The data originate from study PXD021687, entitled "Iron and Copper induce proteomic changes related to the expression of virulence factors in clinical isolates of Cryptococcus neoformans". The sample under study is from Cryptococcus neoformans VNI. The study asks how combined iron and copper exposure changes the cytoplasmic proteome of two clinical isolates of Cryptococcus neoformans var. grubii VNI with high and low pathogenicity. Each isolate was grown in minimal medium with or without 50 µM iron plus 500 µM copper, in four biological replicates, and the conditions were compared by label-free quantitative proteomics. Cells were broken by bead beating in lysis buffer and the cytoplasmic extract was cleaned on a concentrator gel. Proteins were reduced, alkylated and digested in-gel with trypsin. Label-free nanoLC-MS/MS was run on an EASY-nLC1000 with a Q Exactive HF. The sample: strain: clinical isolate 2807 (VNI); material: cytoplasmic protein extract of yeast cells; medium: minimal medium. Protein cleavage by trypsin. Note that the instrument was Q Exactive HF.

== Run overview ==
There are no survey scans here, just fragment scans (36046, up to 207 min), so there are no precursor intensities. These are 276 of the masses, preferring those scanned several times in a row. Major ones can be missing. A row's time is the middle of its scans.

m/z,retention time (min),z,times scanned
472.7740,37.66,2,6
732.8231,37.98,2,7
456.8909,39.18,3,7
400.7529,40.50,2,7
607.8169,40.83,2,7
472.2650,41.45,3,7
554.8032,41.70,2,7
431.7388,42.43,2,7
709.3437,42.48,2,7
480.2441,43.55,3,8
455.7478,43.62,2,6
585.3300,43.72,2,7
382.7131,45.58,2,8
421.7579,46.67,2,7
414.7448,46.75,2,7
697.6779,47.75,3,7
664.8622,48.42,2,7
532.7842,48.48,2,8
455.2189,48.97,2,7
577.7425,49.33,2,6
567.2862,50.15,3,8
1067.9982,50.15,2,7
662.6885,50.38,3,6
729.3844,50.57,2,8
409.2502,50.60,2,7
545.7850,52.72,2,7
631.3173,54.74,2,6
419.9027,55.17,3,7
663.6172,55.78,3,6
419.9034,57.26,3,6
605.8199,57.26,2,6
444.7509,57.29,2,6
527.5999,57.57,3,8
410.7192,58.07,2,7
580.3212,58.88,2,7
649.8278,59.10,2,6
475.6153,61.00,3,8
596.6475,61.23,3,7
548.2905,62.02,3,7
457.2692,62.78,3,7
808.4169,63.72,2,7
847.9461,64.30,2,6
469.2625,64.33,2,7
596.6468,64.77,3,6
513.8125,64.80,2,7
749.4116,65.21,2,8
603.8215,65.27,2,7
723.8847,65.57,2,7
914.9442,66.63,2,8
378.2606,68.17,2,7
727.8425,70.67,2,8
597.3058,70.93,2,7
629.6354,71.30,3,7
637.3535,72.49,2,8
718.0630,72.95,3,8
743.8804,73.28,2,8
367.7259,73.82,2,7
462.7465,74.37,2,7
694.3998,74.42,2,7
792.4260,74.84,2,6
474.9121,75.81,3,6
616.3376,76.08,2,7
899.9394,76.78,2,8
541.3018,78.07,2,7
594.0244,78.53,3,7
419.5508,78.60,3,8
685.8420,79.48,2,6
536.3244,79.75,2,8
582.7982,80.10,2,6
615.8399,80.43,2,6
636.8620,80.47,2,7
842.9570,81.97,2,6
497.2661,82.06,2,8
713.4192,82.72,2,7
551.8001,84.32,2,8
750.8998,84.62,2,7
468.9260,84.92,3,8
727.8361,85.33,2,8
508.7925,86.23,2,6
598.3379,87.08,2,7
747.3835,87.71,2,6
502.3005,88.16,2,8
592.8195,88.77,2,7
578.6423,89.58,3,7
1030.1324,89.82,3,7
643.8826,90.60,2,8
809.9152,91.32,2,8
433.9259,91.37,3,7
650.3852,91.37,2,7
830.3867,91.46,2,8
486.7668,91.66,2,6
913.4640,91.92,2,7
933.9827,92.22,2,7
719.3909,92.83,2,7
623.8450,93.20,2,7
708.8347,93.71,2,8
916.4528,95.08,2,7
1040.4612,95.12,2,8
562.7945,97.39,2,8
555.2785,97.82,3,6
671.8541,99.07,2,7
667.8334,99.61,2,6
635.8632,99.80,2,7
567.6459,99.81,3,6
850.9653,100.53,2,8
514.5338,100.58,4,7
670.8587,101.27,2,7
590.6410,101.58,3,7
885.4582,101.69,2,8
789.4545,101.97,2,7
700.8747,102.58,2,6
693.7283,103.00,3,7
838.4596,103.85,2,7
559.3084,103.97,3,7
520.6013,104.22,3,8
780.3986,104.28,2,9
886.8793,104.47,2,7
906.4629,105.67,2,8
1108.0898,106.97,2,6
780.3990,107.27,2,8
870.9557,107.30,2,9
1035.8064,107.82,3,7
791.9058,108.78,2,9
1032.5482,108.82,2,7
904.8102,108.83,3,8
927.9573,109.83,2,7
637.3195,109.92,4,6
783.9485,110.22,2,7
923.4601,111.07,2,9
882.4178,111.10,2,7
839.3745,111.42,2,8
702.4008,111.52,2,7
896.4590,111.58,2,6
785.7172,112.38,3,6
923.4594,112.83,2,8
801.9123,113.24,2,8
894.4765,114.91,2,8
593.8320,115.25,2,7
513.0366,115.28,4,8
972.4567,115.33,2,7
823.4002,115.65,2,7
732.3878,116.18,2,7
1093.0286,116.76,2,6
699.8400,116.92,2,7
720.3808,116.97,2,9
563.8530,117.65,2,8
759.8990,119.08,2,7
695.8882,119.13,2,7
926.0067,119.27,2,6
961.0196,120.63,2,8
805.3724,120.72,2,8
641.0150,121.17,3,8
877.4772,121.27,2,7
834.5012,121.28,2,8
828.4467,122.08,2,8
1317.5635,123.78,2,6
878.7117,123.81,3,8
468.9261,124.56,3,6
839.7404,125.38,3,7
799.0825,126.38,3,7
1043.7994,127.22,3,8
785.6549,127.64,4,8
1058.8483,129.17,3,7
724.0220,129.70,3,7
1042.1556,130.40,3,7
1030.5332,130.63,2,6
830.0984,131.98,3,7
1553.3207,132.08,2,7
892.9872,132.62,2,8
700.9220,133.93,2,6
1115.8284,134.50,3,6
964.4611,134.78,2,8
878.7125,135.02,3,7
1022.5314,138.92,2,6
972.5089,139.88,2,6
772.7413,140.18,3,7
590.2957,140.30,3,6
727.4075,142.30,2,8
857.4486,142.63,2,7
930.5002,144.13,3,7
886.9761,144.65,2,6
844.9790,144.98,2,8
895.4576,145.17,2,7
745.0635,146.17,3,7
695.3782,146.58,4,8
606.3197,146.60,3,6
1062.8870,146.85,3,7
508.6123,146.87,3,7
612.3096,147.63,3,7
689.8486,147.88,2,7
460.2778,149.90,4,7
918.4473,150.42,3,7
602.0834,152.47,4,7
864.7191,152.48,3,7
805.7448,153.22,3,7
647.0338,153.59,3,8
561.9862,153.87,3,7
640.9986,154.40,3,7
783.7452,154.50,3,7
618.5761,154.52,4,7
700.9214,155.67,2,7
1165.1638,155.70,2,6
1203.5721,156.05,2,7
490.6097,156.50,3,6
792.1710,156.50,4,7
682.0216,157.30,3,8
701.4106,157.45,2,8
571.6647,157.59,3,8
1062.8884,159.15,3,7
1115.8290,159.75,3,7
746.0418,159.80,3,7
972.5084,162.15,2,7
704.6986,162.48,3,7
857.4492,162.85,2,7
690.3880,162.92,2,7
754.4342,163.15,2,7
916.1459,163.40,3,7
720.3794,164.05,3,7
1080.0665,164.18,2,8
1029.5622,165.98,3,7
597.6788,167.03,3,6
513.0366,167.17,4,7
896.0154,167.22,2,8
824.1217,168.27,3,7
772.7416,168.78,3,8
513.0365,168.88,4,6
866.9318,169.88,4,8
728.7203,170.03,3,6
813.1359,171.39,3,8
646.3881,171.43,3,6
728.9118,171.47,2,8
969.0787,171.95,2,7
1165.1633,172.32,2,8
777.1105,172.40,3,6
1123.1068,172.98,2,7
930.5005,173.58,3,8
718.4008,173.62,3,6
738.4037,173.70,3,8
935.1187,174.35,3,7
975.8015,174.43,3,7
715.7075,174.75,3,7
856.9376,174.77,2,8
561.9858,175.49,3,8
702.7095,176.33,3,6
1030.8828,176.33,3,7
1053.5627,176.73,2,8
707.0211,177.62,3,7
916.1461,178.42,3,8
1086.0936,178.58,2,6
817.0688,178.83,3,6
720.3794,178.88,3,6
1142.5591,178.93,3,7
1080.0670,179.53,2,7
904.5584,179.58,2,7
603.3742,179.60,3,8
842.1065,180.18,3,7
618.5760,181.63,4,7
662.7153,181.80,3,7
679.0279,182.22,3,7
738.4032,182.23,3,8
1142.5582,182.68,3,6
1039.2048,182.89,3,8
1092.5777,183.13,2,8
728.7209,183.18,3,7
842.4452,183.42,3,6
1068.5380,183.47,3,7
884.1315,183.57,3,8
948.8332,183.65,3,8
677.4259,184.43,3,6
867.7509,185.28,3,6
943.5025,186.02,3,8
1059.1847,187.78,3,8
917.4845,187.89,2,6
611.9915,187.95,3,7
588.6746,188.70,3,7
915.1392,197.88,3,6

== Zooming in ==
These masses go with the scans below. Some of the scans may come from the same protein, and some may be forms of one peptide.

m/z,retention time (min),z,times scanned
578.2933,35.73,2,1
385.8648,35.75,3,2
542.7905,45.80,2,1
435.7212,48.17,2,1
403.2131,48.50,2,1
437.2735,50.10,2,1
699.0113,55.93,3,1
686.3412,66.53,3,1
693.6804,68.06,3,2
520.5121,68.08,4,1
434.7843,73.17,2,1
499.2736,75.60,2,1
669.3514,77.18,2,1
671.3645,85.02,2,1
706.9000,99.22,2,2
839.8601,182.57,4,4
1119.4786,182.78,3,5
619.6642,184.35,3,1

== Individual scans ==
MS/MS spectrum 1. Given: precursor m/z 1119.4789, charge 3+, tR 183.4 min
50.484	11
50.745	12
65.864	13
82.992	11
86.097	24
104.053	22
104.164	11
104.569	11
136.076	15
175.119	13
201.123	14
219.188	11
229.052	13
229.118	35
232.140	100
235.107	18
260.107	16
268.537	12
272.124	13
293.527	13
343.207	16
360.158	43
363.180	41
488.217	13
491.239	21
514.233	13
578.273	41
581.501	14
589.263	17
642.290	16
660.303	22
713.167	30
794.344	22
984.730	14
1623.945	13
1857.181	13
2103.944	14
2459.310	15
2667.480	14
First choice: DLMQTAFDSGINMFDNAEAYAAGESESQMGR
Match probability: 0.90
Protein: Voltage-gated potassium channel protein beta-2 subunit (CNAG_04209, J9VR76)
Peak labels: 86.097 Imm-L/I, 104.053 Imm-M, 136.076 Imm-Y, 175.119 y1, 201.123 a2, 229.118 b2, 232.140 y2, 235.107 internal AY, 260.107 internal MQ, 272.124 internal AEA, 360.158 b3, 363.180 y3, 488.217 b4, 491.239 y4, 578.273 y5, 589.263 b5, 642.290 b6-H2O, 660.303 b6, 794.344 y7

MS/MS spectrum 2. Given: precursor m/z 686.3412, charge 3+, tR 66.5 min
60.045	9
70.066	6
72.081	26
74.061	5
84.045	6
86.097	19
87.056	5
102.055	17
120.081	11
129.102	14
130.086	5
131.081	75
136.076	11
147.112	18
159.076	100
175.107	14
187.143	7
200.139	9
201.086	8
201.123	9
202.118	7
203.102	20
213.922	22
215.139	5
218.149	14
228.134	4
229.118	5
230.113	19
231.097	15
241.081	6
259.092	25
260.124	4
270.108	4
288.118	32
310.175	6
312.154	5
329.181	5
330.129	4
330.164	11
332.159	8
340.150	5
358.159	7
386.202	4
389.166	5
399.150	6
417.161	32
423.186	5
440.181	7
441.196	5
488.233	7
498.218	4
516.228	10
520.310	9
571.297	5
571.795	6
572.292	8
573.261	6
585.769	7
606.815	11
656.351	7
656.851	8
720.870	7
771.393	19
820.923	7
First choice: SAEEVTEVAGEYGSKPLYK
Match probability: 0.99
Protein: Eukaryotic translation initiation factor 3 subunit L (CNAG_05105, J9VRM8)
Peak labels: 60.045 a1, 70.066 Imm-P, 72.081 Imm-V, 74.061 y1++, 84.045 Imm-E-H2O, 86.097 Imm-L/I, 102.055 Imm-E, 129.102 y1-H2O, 130.086 y1-NH3, 131.081 a2, 136.076 Imm-Y, 147.112 y1, 159.076 b2, 201.086 internal AE, 201.123 internal VT, 203.102 internal TE-CO, 228.134 internal VAG, 229.118 internal EV, 231.097 internal TE, 241.081 internal EE-H2O, 259.092 internal EE, 260.124 a3, 270.108 b3-H2O, 288.118 b3, 310.175 y2, 312.154 internal EVT-H2O, 330.129 internal AEE, 330.164 internal EVT, 340.150 internal EEV-H2O, 358.159 internal EEV, 389.166 a4, 399.150 b4-H2O, 417.161 b4, 488.233 a5, 498.218 b5-H2O, 516.228 b5, 520.310 y4, 571.297 y10++, 571.795 y10++ isotope, 572.292 y10++ 2nd isotope, 606.815 y11++, 656.351 y12++, 656.851 y12++ isotope, 720.870 y13++, 771.393 y14++, 820.923 y15++

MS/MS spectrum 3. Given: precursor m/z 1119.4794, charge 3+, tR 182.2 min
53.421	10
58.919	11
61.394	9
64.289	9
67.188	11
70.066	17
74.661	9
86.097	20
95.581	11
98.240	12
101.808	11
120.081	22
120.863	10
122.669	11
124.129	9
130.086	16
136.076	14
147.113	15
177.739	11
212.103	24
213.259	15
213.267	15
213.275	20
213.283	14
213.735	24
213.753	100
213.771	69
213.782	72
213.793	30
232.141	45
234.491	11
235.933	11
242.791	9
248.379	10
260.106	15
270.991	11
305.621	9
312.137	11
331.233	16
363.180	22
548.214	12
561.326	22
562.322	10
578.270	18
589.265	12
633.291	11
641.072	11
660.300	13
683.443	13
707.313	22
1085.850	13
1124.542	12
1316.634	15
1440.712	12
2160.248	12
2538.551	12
Same precursor as scan 1. Recurring here: that scan's b5, b6, y2, y3 and y5.
First choice: DLMQTAFDSGINMFDNAEAYAAGESESQMGR
Match probability: 0.60
Next best: something else (confidence 0.40)
Protein: Voltage-gated potassium channel protein beta-2 subunit (CNAG_04209, J9VR76), if the peptide is right
Peak labels: 86.097 Imm-L/I, 120.081 Imm-F, 136.076 Imm-Y, 232.141 y2, 363.180 y3, 578.270 y5, 589.265 b5, 660.300 b6, 707.313 y6

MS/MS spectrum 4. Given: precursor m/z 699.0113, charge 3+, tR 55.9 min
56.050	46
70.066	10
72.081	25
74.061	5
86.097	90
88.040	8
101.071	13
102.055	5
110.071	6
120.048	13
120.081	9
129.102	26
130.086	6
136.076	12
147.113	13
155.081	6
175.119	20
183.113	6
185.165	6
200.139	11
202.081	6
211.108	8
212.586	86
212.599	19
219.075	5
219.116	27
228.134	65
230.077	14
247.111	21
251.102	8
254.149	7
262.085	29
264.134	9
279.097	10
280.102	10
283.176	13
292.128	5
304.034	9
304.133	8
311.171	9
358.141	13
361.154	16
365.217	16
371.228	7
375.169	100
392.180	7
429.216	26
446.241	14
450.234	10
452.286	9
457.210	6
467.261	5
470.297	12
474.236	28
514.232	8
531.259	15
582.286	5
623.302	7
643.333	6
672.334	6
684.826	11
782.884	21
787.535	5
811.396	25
First choice: LNM(ox)VGPVAEQPHYSMLHR
Match probability: 0.90
Protein: Voltage-gated potassium channel protein beta-2 subunit (CNAG_04209, J9VR76)
Peak labels: 70.066 Imm-P, 72.081 Imm-V, 86.097 Imm-L/I, 101.071 Imm-Q, 102.055 Imm-E, 110.071 Imm-H, 136.076 Imm-Y, 155.081 internal GP, 175.119 y1, 200.139 a2, 211.108 b2-NH3, 219.116 internal M(ox)V-CO, 228.134 b2, 247.111 internal M(ox)V, 251.102 internal YS, 254.149 internal VGP, 262.085 internal NM(ox), 304.133 internal M(ox)VG, 311.171 b3-CH4SO, 358.141 b3-NH3, 361.154 internal NM(ox)V, 375.169 b3, 446.241 a4, 457.210 b4-NH3, 467.261 b5-CH4SO, 474.236 b4, 514.232 b5-NH3, 531.259 b5, 623.302 y16+++, 643.333 y5, 684.826 y11++, 782.884 y13++, 811.396 y14++

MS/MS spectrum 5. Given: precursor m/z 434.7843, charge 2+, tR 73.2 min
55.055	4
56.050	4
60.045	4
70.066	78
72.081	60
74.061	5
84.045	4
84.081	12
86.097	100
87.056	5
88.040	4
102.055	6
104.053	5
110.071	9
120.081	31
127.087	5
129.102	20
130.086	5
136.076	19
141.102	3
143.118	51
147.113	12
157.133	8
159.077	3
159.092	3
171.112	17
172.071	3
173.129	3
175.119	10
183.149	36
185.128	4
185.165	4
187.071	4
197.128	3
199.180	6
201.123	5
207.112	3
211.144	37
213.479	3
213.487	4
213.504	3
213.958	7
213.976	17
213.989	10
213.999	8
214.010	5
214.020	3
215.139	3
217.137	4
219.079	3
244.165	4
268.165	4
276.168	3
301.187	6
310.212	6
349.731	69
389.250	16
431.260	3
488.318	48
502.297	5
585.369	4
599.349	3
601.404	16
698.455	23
First choice: GLPLVITR
Match probability: 0.99
Protein: Hydrolase (CNAG_02078, J9VQP9)
Peak labels: 70.066 Imm-P, 72.081 Imm-V, 74.061 Imm-T, 86.097 Imm-L/I, 143.118 a2, 171.112 b2, 175.119 y1, 183.149 internal LP-CO, 197.128 internal IT-H2O, 211.144 internal LP, 215.139 internal IT, 268.165 b3, 276.168 y2, 310.212 internal PLV, 349.731 y6++, 389.250 y3, 488.318 y4, 601.404 y5, 698.455 y6

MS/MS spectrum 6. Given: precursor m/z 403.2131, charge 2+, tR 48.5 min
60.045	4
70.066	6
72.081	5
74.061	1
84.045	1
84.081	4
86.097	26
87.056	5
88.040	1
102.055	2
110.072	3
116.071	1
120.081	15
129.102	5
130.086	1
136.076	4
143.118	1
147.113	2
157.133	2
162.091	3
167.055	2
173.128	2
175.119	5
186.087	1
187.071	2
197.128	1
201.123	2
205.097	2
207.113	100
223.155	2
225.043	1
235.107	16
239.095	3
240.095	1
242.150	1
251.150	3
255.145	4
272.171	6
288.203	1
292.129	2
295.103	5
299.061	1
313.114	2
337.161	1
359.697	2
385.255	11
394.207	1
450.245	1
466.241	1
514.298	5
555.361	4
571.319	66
First choice: SFADLPR
Match probability: 0.95
Protein: BZIP domain-containing protein (CNAG_04630, J9W0K9)
Peak labels: 60.045 a1, 70.066 Imm-P, 86.097 Imm-L/I, 88.040 Imm-D, 120.081 Imm-F, 175.119 y1, 187.071 internal AD, 207.113 a2, 235.107 b2, 255.145 y2-NH3, 272.171 y2, 359.697 y6++, 385.255 y3, 394.207 precursor-H2O++, 571.319 y5

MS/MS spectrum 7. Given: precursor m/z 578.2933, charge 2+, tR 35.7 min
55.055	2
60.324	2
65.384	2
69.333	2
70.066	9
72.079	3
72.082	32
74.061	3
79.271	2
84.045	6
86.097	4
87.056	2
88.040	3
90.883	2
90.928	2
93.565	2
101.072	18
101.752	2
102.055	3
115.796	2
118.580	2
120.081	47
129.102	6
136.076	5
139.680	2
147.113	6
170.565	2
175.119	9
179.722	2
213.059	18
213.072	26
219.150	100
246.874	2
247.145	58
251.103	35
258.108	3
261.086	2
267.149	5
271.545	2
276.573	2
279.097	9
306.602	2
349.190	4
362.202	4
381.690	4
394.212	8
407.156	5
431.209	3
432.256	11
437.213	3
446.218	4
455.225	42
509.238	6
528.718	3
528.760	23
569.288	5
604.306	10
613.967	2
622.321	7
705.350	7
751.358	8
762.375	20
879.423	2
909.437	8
First choice: VFFGTGDKER
Match probability: 0.99
Protein: Voltage-gated potassium channel protein beta-2 subunit (CNAG_04209, J9VR76)
Peak labels: 72.082 Imm-V, 74.061 Imm-T, 84.045 Imm-E-H2O, 88.040 Imm-D, 102.055 Imm-E, 120.081 Imm-F, 175.119 y1, 219.150 a2, 247.145 b2, 381.690 y7++, 394.212 b3, 432.256 y3, 446.218 y8-H2O++, 455.225 y8++, 528.760 y9++, 569.288 precursor-H2O++, 604.306 y5, 705.350 y6, 762.375 y7, 909.437 y8

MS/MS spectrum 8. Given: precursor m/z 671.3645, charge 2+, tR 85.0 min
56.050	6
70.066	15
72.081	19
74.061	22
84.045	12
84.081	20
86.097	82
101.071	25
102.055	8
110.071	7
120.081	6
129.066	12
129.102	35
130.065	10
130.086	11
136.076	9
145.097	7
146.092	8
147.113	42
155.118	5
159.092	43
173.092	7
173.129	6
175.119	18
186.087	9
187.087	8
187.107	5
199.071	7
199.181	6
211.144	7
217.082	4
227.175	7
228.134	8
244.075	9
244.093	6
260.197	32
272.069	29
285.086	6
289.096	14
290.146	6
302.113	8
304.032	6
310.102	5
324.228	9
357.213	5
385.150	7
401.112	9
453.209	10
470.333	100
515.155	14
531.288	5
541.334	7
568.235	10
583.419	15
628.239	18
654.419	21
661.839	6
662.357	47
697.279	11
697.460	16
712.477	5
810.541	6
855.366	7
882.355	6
First choice: QC(cam)ENLNIPILK
Match probability: 0.99
Protein: NAD(P)H-hydrate epimerase (CNAG_00920, J9VRG5)
Peak labels: 70.066 Imm-P, 84.045 Imm-E-H2O, 84.081 Imm-K-NH3, 86.097 Imm-L/I, 101.071 a1, 102.055 Imm-E, 129.102 y1-H2O, 130.086 y1-NH3, 147.113 y1, 199.181 internal IL-CO, 211.144 internal IP, 227.175 internal IL, 228.134 internal NL, 244.093 internal EN, 260.197 y2, 272.069 b2-NH3, 289.096 b2, 324.228 internal IPI, 401.112 b3-NH3, 470.333 y4, 515.155 b4-NH3, 583.419 y5, 628.239 b5-NH3, 662.357 precursor-H2O++, 697.460 y6, 810.541 y7, 855.366 b7-NH3
Apparently also in the isolation window: KVELALWDTAGQEDYDR, charge 3, m/z 670.32; its peaks: 175.119 y1, 290.146 y2, 357.213 b3, 453.209 y3, 541.334 b5, 568.235 y4, 654.419 b6, 697.279 y5, 882.355 y7

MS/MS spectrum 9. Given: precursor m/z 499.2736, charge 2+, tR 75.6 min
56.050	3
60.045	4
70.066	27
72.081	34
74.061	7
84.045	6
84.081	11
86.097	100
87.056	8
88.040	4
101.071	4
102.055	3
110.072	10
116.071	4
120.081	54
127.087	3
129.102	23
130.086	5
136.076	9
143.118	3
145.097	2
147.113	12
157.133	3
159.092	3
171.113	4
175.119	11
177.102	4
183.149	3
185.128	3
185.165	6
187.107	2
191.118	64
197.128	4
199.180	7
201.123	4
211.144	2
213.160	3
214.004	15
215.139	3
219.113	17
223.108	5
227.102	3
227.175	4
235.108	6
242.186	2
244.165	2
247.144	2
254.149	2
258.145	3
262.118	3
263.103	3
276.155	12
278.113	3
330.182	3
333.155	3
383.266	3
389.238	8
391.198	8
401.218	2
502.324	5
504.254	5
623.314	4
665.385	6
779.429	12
First choice: unidentified

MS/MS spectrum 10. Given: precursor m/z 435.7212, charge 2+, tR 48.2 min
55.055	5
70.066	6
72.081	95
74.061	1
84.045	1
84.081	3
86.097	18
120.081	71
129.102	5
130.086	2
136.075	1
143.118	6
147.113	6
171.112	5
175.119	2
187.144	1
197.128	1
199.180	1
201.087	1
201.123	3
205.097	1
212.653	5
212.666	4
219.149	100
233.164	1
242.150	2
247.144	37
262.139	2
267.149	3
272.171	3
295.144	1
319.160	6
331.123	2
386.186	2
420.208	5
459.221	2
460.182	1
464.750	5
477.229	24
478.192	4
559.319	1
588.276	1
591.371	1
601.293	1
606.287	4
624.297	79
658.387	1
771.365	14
Against scan 7, the neutral mass is about 285.14 Da lighter. The peaks in common include that scan's b2. Moved by the same mass: that scan's y3 to 147.113 (y1 here), y5 to 319.160 (y3 here), y6 to 420.208 (y4 here), y7 to 477.229 (y5 here), y8 to 624.297 (y6 here).
First choice: VFFGTGDK
Match probability: 0.99
Protein: Voltage-gated potassium channel protein beta-2 subunit (CNAG_04209, J9VR76)
Peak labels: 72.081 Imm-V, 74.061 Imm-T, 84.081 Imm-K-NH3, 120.081 Imm-F, 129.102 y1-H2O, 130.086 y1-NH3, 147.113 y1, 205.097 internal FG, 219.149 a2, 247.144 b2, 262.139 y2, 267.149 internal FF-CO, 295.144 internal FF, 319.160 y3, 331.123 internal GTGD, 386.186 y7++, 420.208 y4, 459.221 y5-H2O, 477.229 y5, 606.287 y6-H2O, 624.297 y6, 771.365 y7

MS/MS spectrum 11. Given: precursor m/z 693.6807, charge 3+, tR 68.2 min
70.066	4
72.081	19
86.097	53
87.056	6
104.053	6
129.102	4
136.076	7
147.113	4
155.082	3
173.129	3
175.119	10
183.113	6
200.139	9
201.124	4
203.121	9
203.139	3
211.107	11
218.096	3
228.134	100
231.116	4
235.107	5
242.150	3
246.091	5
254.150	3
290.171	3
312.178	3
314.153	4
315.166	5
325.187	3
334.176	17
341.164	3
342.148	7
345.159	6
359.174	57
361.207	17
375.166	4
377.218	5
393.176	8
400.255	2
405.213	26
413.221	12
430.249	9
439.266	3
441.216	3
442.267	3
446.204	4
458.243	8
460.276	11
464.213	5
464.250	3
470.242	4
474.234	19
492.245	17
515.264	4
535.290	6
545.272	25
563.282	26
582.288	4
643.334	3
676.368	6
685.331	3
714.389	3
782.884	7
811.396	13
Relative to scan 4, this peptide measures about 15.99 Da lighter. The peaks in common include that scan's b2, y1, y5, y13++ and y14++. Moved by the same mass: scan 4's b3 to 359.174, b4 to 458.243, b5 to 515.264.
First choice: LNMVGPVAEQPHYSMLHR
Match probability: 0.90
Protein: Voltage-gated potassium channel protein beta-2 subunit (CNAG_04209, J9VR76)
Peak labels: 70.066 Imm-P, 72.081 Imm-V, 86.097 Imm-L/I, 87.056 Imm-N, 104.053 Imm-M, 136.076 Imm-Y, 155.082 internal GP, 175.119 y1, 200.139 a2, 203.121 internal MV-CO, 211.107 b2-NH3, 218.096 internal NM-CO, 228.134 b2, 231.116 internal MV, 246.091 internal NM, 254.150 internal VGP, 312.178 y2, 325.187 internal GPVA, 341.164 b3-H2O, 342.148 b3-NH3, 345.159 internal NMV, 359.174 b3, 430.249 a4, 441.216 b4-NH3, 458.243 b4, 515.264 b5, 643.334 y5, 782.884 y13++, 811.396 y14++

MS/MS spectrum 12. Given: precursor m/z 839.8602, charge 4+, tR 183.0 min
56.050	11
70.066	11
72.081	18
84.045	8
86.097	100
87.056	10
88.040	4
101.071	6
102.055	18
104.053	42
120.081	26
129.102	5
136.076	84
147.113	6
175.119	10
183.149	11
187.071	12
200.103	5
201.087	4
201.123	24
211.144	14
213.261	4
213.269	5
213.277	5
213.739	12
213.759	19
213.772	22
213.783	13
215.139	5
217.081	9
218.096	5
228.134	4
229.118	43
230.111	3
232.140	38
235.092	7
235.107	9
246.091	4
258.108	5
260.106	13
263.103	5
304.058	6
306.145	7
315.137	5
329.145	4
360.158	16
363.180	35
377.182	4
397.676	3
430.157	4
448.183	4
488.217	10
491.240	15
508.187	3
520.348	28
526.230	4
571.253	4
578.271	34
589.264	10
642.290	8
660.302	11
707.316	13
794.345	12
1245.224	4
The same neutral mass as scan 1, at another charge and at about the same time. The peaks in common include scan 1's b5, b6, y1, y2, y3, y4, y5 and y7.
First choice: DLMQTAFDSGINMFDNAEAYAAGESESQMGR
Match probability: 0.90
Protein: Voltage-gated potassium channel protein beta-2 subunit (CNAG_04209, J9VR76)
Peak labels: 84.045 Imm-E-H2O, 86.097 Imm-L/I, 87.056 Imm-N, 88.040 a1, 101.071 Imm-Q, 102.055 Imm-E, 104.053 Imm-M, 120.081 Imm-F, 136.076 Imm-Y, 175.119 y1, 187.071 internal GE, 200.103 internal AAG, 201.087 internal AE, 201.123 a2, 217.081 internal ES, 218.096 internal NM-CO, 228.134 internal IN, 229.118 b2, 230.111 internal QT, 232.140 y2, 235.107 internal AY, 246.091 internal NM, 258.108 internal AGE, 260.106 internal MQ, 263.103 internal FD, 306.145 internal AYA, 329.145 internal AAGE, 360.158 b3, 363.180 y3, 377.182 internal AYAA, 397.676 y7++, 430.157 internal DNAE, 448.183 internal FDNA, 488.217 b4, 491.240 y4, 508.187 internal NMFD, 526.230 y10++, 571.253 b5-H2O, 578.271 y5, 589.264 b5, 642.290 b6-H2O, 660.302 b6, 707.316 y6, 794.345 y7

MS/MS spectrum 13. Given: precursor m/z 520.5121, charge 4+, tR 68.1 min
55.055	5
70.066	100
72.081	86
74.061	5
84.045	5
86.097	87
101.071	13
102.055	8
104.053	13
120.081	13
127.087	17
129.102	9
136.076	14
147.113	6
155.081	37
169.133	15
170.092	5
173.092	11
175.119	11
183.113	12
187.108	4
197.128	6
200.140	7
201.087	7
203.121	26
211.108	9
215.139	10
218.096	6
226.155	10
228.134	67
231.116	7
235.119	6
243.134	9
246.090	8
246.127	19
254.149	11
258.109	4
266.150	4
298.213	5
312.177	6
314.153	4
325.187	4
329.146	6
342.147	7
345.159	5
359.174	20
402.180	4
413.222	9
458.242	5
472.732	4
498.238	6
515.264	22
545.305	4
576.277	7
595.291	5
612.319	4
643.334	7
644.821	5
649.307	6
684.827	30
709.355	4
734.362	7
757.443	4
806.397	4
The same neutral mass as scan 11, in a different charge state and at about the same time. The peaks in common include scan 11's b2, b3, b4, b5, y1, y2 and y5.
First choice: LNMVGPVAEQPHYSMLHR
Match probability: 0.99
Protein: Voltage-gated potassium channel protein beta-2 subunit (CNAG_04209, J9VR76)
Peak labels: 70.066 Imm-P, 72.081 Imm-V, 84.045 Imm-E-H2O, 86.097 Imm-L/I, 101.071 Imm-Q, 102.055 Imm-E, 104.053 Imm-M, 127.087 internal GP-CO, 136.076 Imm-Y, 155.081 internal GP, 169.133 internal PV-CO, 173.092 internal AE-CO, 175.119 y1, 197.128 internal PV, 200.140 a2, 201.087 internal AE, 203.121 internal MV-CO, 211.108 b2-NH3, 218.096 internal NM-CO, 228.134 b2, 231.116 internal MV, 235.119 internal PH, 246.090 internal NM, 254.149 internal VGP, 258.109 internal EQ, 312.177 y2, 325.187 internal GPVA, 329.146 internal AEQ, 342.147 b3-NH3, 345.159 internal NMV, 359.174 b3, 402.180 internal NMVG, 458.242 b4, 498.238 b5-NH3, 515.264 b5, 576.277 y9-NH3++, 595.291 b6-NH3, 612.319 b6, 643.334 y5, 649.307 y10++, 684.827 y11++, 734.362 y12++, 806.397 y6

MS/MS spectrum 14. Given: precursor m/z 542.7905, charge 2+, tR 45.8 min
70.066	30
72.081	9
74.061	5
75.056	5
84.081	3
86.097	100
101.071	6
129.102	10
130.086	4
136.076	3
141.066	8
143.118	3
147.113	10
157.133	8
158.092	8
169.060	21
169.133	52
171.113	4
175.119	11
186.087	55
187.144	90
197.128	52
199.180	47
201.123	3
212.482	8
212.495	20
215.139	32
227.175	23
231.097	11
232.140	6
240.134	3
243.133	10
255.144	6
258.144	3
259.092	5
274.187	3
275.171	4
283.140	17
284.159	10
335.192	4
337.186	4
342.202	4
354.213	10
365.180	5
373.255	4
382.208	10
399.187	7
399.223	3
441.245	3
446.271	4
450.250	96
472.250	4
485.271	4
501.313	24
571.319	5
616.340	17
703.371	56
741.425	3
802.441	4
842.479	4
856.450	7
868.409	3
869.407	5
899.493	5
First choice: GAGPVEGWALK
Match probability: 0.80
Next best: something else (confidence 0.20)
Protein: Hydrolase (CNAG_02078, J9VQP9), if the peptide is right
Peak labels: 70.066 Imm-P, 72.081 Imm-V, 84.081 Imm-K-NH3, 86.097 Imm-L/I, 101.071 a2, 129.102 y1-H2O, 130.086 y1-NH3, 147.113 y1, 158.092 a3, 169.133 internal PV-CO, 186.087 b3, 197.128 internal PV, 255.144 a4, 283.140 b4, 354.213 a5, 382.208 b5, 441.245 y8-H2O++, 450.250 y8++, 703.371 y6, 802.441 y7, 899.493 y8

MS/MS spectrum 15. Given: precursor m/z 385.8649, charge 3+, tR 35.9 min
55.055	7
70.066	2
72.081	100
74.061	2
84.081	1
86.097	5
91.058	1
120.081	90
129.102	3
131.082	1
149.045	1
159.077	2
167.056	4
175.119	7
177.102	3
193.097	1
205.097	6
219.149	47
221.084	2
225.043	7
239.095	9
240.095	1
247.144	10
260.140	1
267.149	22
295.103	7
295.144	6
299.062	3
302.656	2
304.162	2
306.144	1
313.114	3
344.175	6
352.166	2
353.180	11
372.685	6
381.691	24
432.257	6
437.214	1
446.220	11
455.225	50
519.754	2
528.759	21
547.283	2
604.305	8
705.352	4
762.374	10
The same neutral mass as scan 7, at another charge and at about the same time. Shared peaks include scan 7's y1, y3, y5, y6, y7, y7++, y8++ and y9++.
First choice: VFFGTGDKER
Match probability: 0.99
Protein: Voltage-gated potassium channel protein beta-2 subunit (CNAG_04209, J9VR76)
Peak labels: 72.081 Imm-V, 74.061 Imm-T, 84.081 Imm-K-NH3, 120.081 Imm-F, 131.082 internal GT-CO, 159.077 internal GT, 175.119 y1, 177.102 internal FG-CO, 205.097 internal FG, 219.149 a2, 247.144 b2, 267.149 internal FF-CO, 295.144 internal FF, 302.656 y5++, 304.162 y2, 306.144 internal FGT, 344.175 y6-H2O++, 352.166 internal FFG, 353.180 y6++, 372.685 y7-H2O++, 381.691 y7++, 432.257 y3, 446.220 y8-H2O++, 455.225 y8++, 519.754 y9-H2O++, 528.759 y9++, 547.283 y4, 604.305 y5, 705.352 y6, 762.374 y7

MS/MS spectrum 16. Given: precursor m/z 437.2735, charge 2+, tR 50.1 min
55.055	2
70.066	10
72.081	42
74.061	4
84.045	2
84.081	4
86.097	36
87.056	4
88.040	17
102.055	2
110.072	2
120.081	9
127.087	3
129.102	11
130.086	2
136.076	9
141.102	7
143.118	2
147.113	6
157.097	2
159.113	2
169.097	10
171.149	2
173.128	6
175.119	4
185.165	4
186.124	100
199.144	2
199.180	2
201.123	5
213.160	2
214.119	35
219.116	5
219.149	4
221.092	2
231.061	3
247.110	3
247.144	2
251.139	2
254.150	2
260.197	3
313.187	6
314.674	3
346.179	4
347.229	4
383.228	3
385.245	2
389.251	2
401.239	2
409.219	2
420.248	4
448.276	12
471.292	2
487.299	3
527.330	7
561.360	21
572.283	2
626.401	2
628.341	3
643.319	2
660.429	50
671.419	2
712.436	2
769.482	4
First choice: not identified

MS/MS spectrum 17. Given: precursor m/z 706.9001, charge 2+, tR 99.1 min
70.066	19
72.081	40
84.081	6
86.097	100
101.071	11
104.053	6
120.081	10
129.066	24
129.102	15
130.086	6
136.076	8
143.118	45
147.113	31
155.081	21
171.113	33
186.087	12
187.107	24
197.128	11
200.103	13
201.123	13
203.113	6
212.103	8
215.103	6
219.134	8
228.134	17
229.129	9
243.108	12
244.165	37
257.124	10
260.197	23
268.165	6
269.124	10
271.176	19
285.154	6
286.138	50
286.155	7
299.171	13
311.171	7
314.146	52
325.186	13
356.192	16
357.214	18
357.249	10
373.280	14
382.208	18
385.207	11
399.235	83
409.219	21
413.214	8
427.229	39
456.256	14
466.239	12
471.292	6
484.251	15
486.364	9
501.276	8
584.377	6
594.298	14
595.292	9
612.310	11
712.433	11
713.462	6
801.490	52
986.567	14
First choice: GIDVSDIQLNLPK picked at isotope +1
Match probability: 0.90
Protein: Dihydrolipoyl dehydrogenase (CNAG_07004, J9VKA9)
Peak labels: 70.066 Imm-P, 72.081 Imm-V, 84.081 Imm-K-NH3, 86.097 Imm-L/I, 101.071 Imm-Q, 129.102 y1-H2O, 130.086 y1-NH3, 143.118 a2, 147.113 y1, 171.113 b2, 244.165 y2, 286.138 b3, 325.186 internal NLP, 356.192 internal QLN, 357.214 a4, 357.249 y3, 385.207 b4, 471.292 y4, 584.377 y5, 712.433 y6

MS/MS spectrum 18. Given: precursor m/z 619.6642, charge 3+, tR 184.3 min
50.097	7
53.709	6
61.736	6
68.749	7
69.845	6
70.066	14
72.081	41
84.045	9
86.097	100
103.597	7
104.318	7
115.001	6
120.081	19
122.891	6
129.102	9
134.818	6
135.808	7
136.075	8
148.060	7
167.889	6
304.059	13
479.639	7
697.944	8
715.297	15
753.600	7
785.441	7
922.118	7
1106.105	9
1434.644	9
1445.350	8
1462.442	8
First choice: unassigned

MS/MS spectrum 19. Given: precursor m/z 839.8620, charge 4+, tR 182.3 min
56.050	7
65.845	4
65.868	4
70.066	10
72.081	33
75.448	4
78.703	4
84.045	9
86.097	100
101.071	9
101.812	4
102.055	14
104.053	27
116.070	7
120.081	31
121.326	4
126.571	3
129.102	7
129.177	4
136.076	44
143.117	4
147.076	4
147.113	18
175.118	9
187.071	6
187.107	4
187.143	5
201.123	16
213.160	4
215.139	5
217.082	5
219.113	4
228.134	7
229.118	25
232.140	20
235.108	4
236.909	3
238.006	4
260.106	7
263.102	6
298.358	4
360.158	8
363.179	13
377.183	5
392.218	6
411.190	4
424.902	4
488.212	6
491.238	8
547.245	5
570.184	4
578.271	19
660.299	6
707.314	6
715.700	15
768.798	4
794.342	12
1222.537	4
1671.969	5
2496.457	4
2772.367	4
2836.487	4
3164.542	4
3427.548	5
The same neutral mass as scan 1, in a different charge state. Recurring here: scan 1's b4, b6, y1, y2, y3, y4, y5 and y7.
First choice: DLMQTAFDSGINMFDNAEAYAAGESESQMGR
Match probability: 0.90
Protein: Voltage-gated potassium channel protein beta-2 subunit (CNAG_04209, J9VR76)
Peak labels: 84.045 Imm-E-H2O, 86.097 Imm-L/I, 101.071 Imm-Q, 102.055 Imm-E, 104.053 Imm-M, 120.081 Imm-F, 136.076 Imm-Y, 175.118 y1, 187.071 internal GE, 201.123 a2, 217.082 internal ES, 219.113 internal AF, 228.134 internal IN, 229.118 b2, 232.140 y2, 235.108 internal AY, 260.106 internal MQ, 263.102 internal FD, 360.158 b3, 363.179 y3, 377.183 internal AYAA, 488.212 b4, 491.238 y4, 578.271 y5, 660.299 b6, 707.314 y6, 794.342 y7

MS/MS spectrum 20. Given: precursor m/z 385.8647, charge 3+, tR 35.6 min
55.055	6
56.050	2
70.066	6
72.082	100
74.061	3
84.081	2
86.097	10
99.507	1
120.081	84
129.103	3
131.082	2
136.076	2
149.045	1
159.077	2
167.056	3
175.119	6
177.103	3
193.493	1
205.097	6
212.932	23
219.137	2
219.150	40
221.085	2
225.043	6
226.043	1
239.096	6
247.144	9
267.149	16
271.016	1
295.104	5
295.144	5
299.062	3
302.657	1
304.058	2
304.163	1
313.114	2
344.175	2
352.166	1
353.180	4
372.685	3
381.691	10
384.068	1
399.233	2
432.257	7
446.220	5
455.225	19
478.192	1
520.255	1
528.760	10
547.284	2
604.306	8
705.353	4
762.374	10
Same neutral mass as scan 7, at another charge and at about the same time. The peaks in common include scan 7's y1, y3, y5, y6, y7, y7++, y8++ and y9++.
First choice: VFFGTGDKER
Match probability: 0.99
Protein: Voltage-gated potassium channel protein beta-2 subunit (CNAG_04209, J9VR76)
Peak labels: 72.082 Imm-V, 74.061 Imm-T, 84.081 Imm-K-NH3, 120.081 Imm-F, 131.082 internal GT-CO, 159.077 internal GT, 175.119 y1, 177.103 internal FG-CO, 205.097 internal FG, 219.150 a2, 247.144 b2, 267.149 internal FF-CO, 295.144 internal FF, 302.657 y5++, 304.163 y2, 344.175 y6-H2O++, 352.166 internal FFG, 353.180 y6++, 372.685 y7-H2O++, 381.691 y7++, 432.257 y3, 446.220 y8-H2O++, 455.225 y8++, 528.760 y9++, 547.284 y4, 604.306 y5, 705.353 y6, 762.374 y7

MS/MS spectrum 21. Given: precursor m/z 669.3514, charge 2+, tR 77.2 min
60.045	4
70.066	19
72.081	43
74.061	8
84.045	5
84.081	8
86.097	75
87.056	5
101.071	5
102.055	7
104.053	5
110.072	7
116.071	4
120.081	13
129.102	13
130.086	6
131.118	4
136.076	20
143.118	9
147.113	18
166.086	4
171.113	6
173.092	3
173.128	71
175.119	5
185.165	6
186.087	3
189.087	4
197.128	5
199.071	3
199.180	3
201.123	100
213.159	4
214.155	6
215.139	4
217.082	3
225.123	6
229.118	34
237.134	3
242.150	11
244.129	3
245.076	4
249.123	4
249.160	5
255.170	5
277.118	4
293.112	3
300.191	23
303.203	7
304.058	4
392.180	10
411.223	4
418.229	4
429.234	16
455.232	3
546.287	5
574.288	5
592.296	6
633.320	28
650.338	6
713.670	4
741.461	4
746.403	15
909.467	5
First choice: SIVEYISQDGVK
Match probability: 0.99
Protein: glucan 1,3-beta-glucosidase (CNAG_05803, J9VNS1)
Peak labels: 60.045 a1, 72.081 Imm-V, 84.045 Imm-E-H2O, 84.081 Imm-K-NH3, 86.097 Imm-L/I, 101.071 Imm-Q, 102.055 Imm-E, 129.102 y1-H2O, 130.086 y1-NH3, 136.076 Imm-Y, 147.113 y1, 173.128 a2, 185.165 internal IV-CO, 201.123 b2, 213.159 internal IV, 229.118 internal VE, 293.112 internal EY, 300.191 b3, 303.203 y3, 392.180 internal VEY, 411.223 b4-H2O, 418.229 y4, 429.234 b4, 546.287 y5, 574.288 b5-H2O, 592.296 b5, 633.320 y6, 746.403 y7, 909.467 y8

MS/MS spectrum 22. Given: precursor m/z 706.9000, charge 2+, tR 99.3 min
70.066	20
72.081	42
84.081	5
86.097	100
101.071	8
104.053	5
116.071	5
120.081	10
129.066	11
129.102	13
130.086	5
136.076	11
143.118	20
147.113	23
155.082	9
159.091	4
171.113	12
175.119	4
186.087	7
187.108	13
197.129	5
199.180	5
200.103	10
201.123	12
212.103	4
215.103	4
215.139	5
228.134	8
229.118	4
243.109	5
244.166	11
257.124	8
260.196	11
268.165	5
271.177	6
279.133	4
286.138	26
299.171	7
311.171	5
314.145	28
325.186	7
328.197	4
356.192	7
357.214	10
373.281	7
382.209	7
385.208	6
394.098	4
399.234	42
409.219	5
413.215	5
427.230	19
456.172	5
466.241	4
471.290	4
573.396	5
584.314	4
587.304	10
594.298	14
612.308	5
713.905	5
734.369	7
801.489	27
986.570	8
First choice: QAVVDKMVNAPIK
Match probability: 0.45
Next best: GIDVSDIQLNLPK picked at isotope +1 (confidence 0.05); something else (confidence 0.50)
The fragments do not clearly separate these candidates.
Protein: THO complex subunit 2 (CNAG_03942, J9VGE0), if the peptide is right
Peak labels (first sequence): 70.066 Imm-P, 72.081 Imm-V, 84.081 Imm-K-NH3, 86.097 Imm-L/I, 101.071 a1, 104.053 Imm-M, 129.102 y1-H2O, 130.086 y1-NH3, 147.113 y1, 200.103 b2, 260.196 y2, 271.177 a3, 299.171 b3, 382.209 internal VNAP, 385.208 internal AVVD, 427.230 b8-H2O++

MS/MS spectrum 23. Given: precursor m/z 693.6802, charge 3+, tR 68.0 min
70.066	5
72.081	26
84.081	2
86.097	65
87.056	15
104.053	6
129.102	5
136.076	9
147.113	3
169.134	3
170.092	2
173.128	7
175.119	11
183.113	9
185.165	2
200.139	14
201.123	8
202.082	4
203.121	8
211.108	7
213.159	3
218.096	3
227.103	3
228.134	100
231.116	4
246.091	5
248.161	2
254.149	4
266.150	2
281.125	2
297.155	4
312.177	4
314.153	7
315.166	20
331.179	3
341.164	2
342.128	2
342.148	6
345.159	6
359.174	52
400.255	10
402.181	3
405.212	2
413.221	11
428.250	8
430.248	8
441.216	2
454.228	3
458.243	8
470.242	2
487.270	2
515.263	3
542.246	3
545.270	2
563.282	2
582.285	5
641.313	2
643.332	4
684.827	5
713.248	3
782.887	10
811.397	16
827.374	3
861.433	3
The same neutral mass as scan 13, in a different charge state and at about the same time. Recurring here: scan 13's b2, b3, b4, b5, y1, y2, y5 and y11++.
First choice: LNMVGPVAEQPHYSMLHR
Match probability: 0.90
Protein: Voltage-gated potassium channel protein beta-2 subunit (CNAG_04209, J9VR76)
Peak labels: 70.066 Imm-P, 72.081 Imm-V, 86.097 Imm-L/I, 87.056 Imm-N, 104.053 Imm-M, 136.076 Imm-Y, 175.119 y1, 200.139 a2, 203.121 internal MV-CO, 211.108 b2-NH3, 218.096 internal NM-CO, 228.134 b2, 231.116 internal MV, 246.091 internal NM, 254.149 internal VGP, 312.177 y2, 331.179 a3, 341.164 b3-H2O, 342.148 b3-NH3, 345.159 internal NMV, 359.174 b3, 402.181 internal NMVG, 430.248 a4, 441.216 b4-NH3, 458.243 b4, 487.270 a5, 515.263 b5, 643.332 y5, 684.827 y11++, 782.887 y13++, 811.397 y14++

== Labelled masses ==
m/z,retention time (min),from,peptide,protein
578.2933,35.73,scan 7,VFFGTGDKER,Voltage-gated potassium channel protein beta-2 subunit (J9VR76)
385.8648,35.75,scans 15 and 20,VFFGTGDKER,Voltage-gated potassium channel protein beta-2 subunit (J9VR76)
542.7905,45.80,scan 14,GAGPVEGWALK (uncertain),"Hydrolase (J9VQP9), if the peptide is right"
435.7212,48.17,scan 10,VFFGTGDK,Voltage-gated potassium channel protein beta-2 subunit (J9VR76)
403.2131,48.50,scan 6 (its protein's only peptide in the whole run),SFADLPR,BZIP domain-containing protein (J9W0K9) (rests on one peptide)
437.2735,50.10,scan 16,unassigned,-
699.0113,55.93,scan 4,LNM(ox)VGPVAEQPHYSMLHR,Voltage-gated potassium channel protein beta-2 subunit (J9VR76)
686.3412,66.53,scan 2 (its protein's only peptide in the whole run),SAEEVTEVAGEYGSKPLYK,Eukaryotic translation initiation factor 3 subunit L (J9VRM8) (rests on one peptide)
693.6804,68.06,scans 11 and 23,LNMVGPVAEQPHYSMLHR,Voltage-gated potassium channel protein beta-2 subunit (J9VR76)
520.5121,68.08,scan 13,LNMVGPVAEQPHYSMLHR,Voltage-gated potassium channel protein beta-2 subunit (J9VR76)
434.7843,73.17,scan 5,GLPLVITR,Hydrolase (J9VQP9)
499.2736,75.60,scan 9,unassigned,-
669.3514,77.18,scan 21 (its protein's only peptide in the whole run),SIVEYISQDGVK,"glucan 1,3-beta-glucosidase (J9VNS1) (rests on one peptide)"
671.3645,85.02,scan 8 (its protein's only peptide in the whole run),QC(cam)ENLNIPILK,NAD(P)H-hydrate epimerase (J9VRG5) (rests on one peptide)
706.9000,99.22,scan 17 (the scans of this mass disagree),GIDVSDIQLNLPK picked at isotope +1,Dihydrolipoyl dehydrogenase (J9VKA9)
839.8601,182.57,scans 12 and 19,DLMQTAFDSGINMFDNAEAYAAGESESQMGR,Voltage-gated potassium channel protein beta-2 subunit (J9VR76)
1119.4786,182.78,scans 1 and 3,DLMQTAFDSGINMFDNAEAYAAGESESQMGR,Voltage-gated potassium channel protein beta-2 subunit (J9VR76)
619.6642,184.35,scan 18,unassigned,-

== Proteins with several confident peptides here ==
- Scans 1, 4, 7, 10, 11, 12, 13, 15, 19, 20 and 23: 4 peptides of Voltage-gated potassium channel protein beta-2 subunit (CNAG_04209, J9VR76). These scans cover residues 45-75, 93-102 and 182-199 of its 355 residues. Scan 3 may belong here too.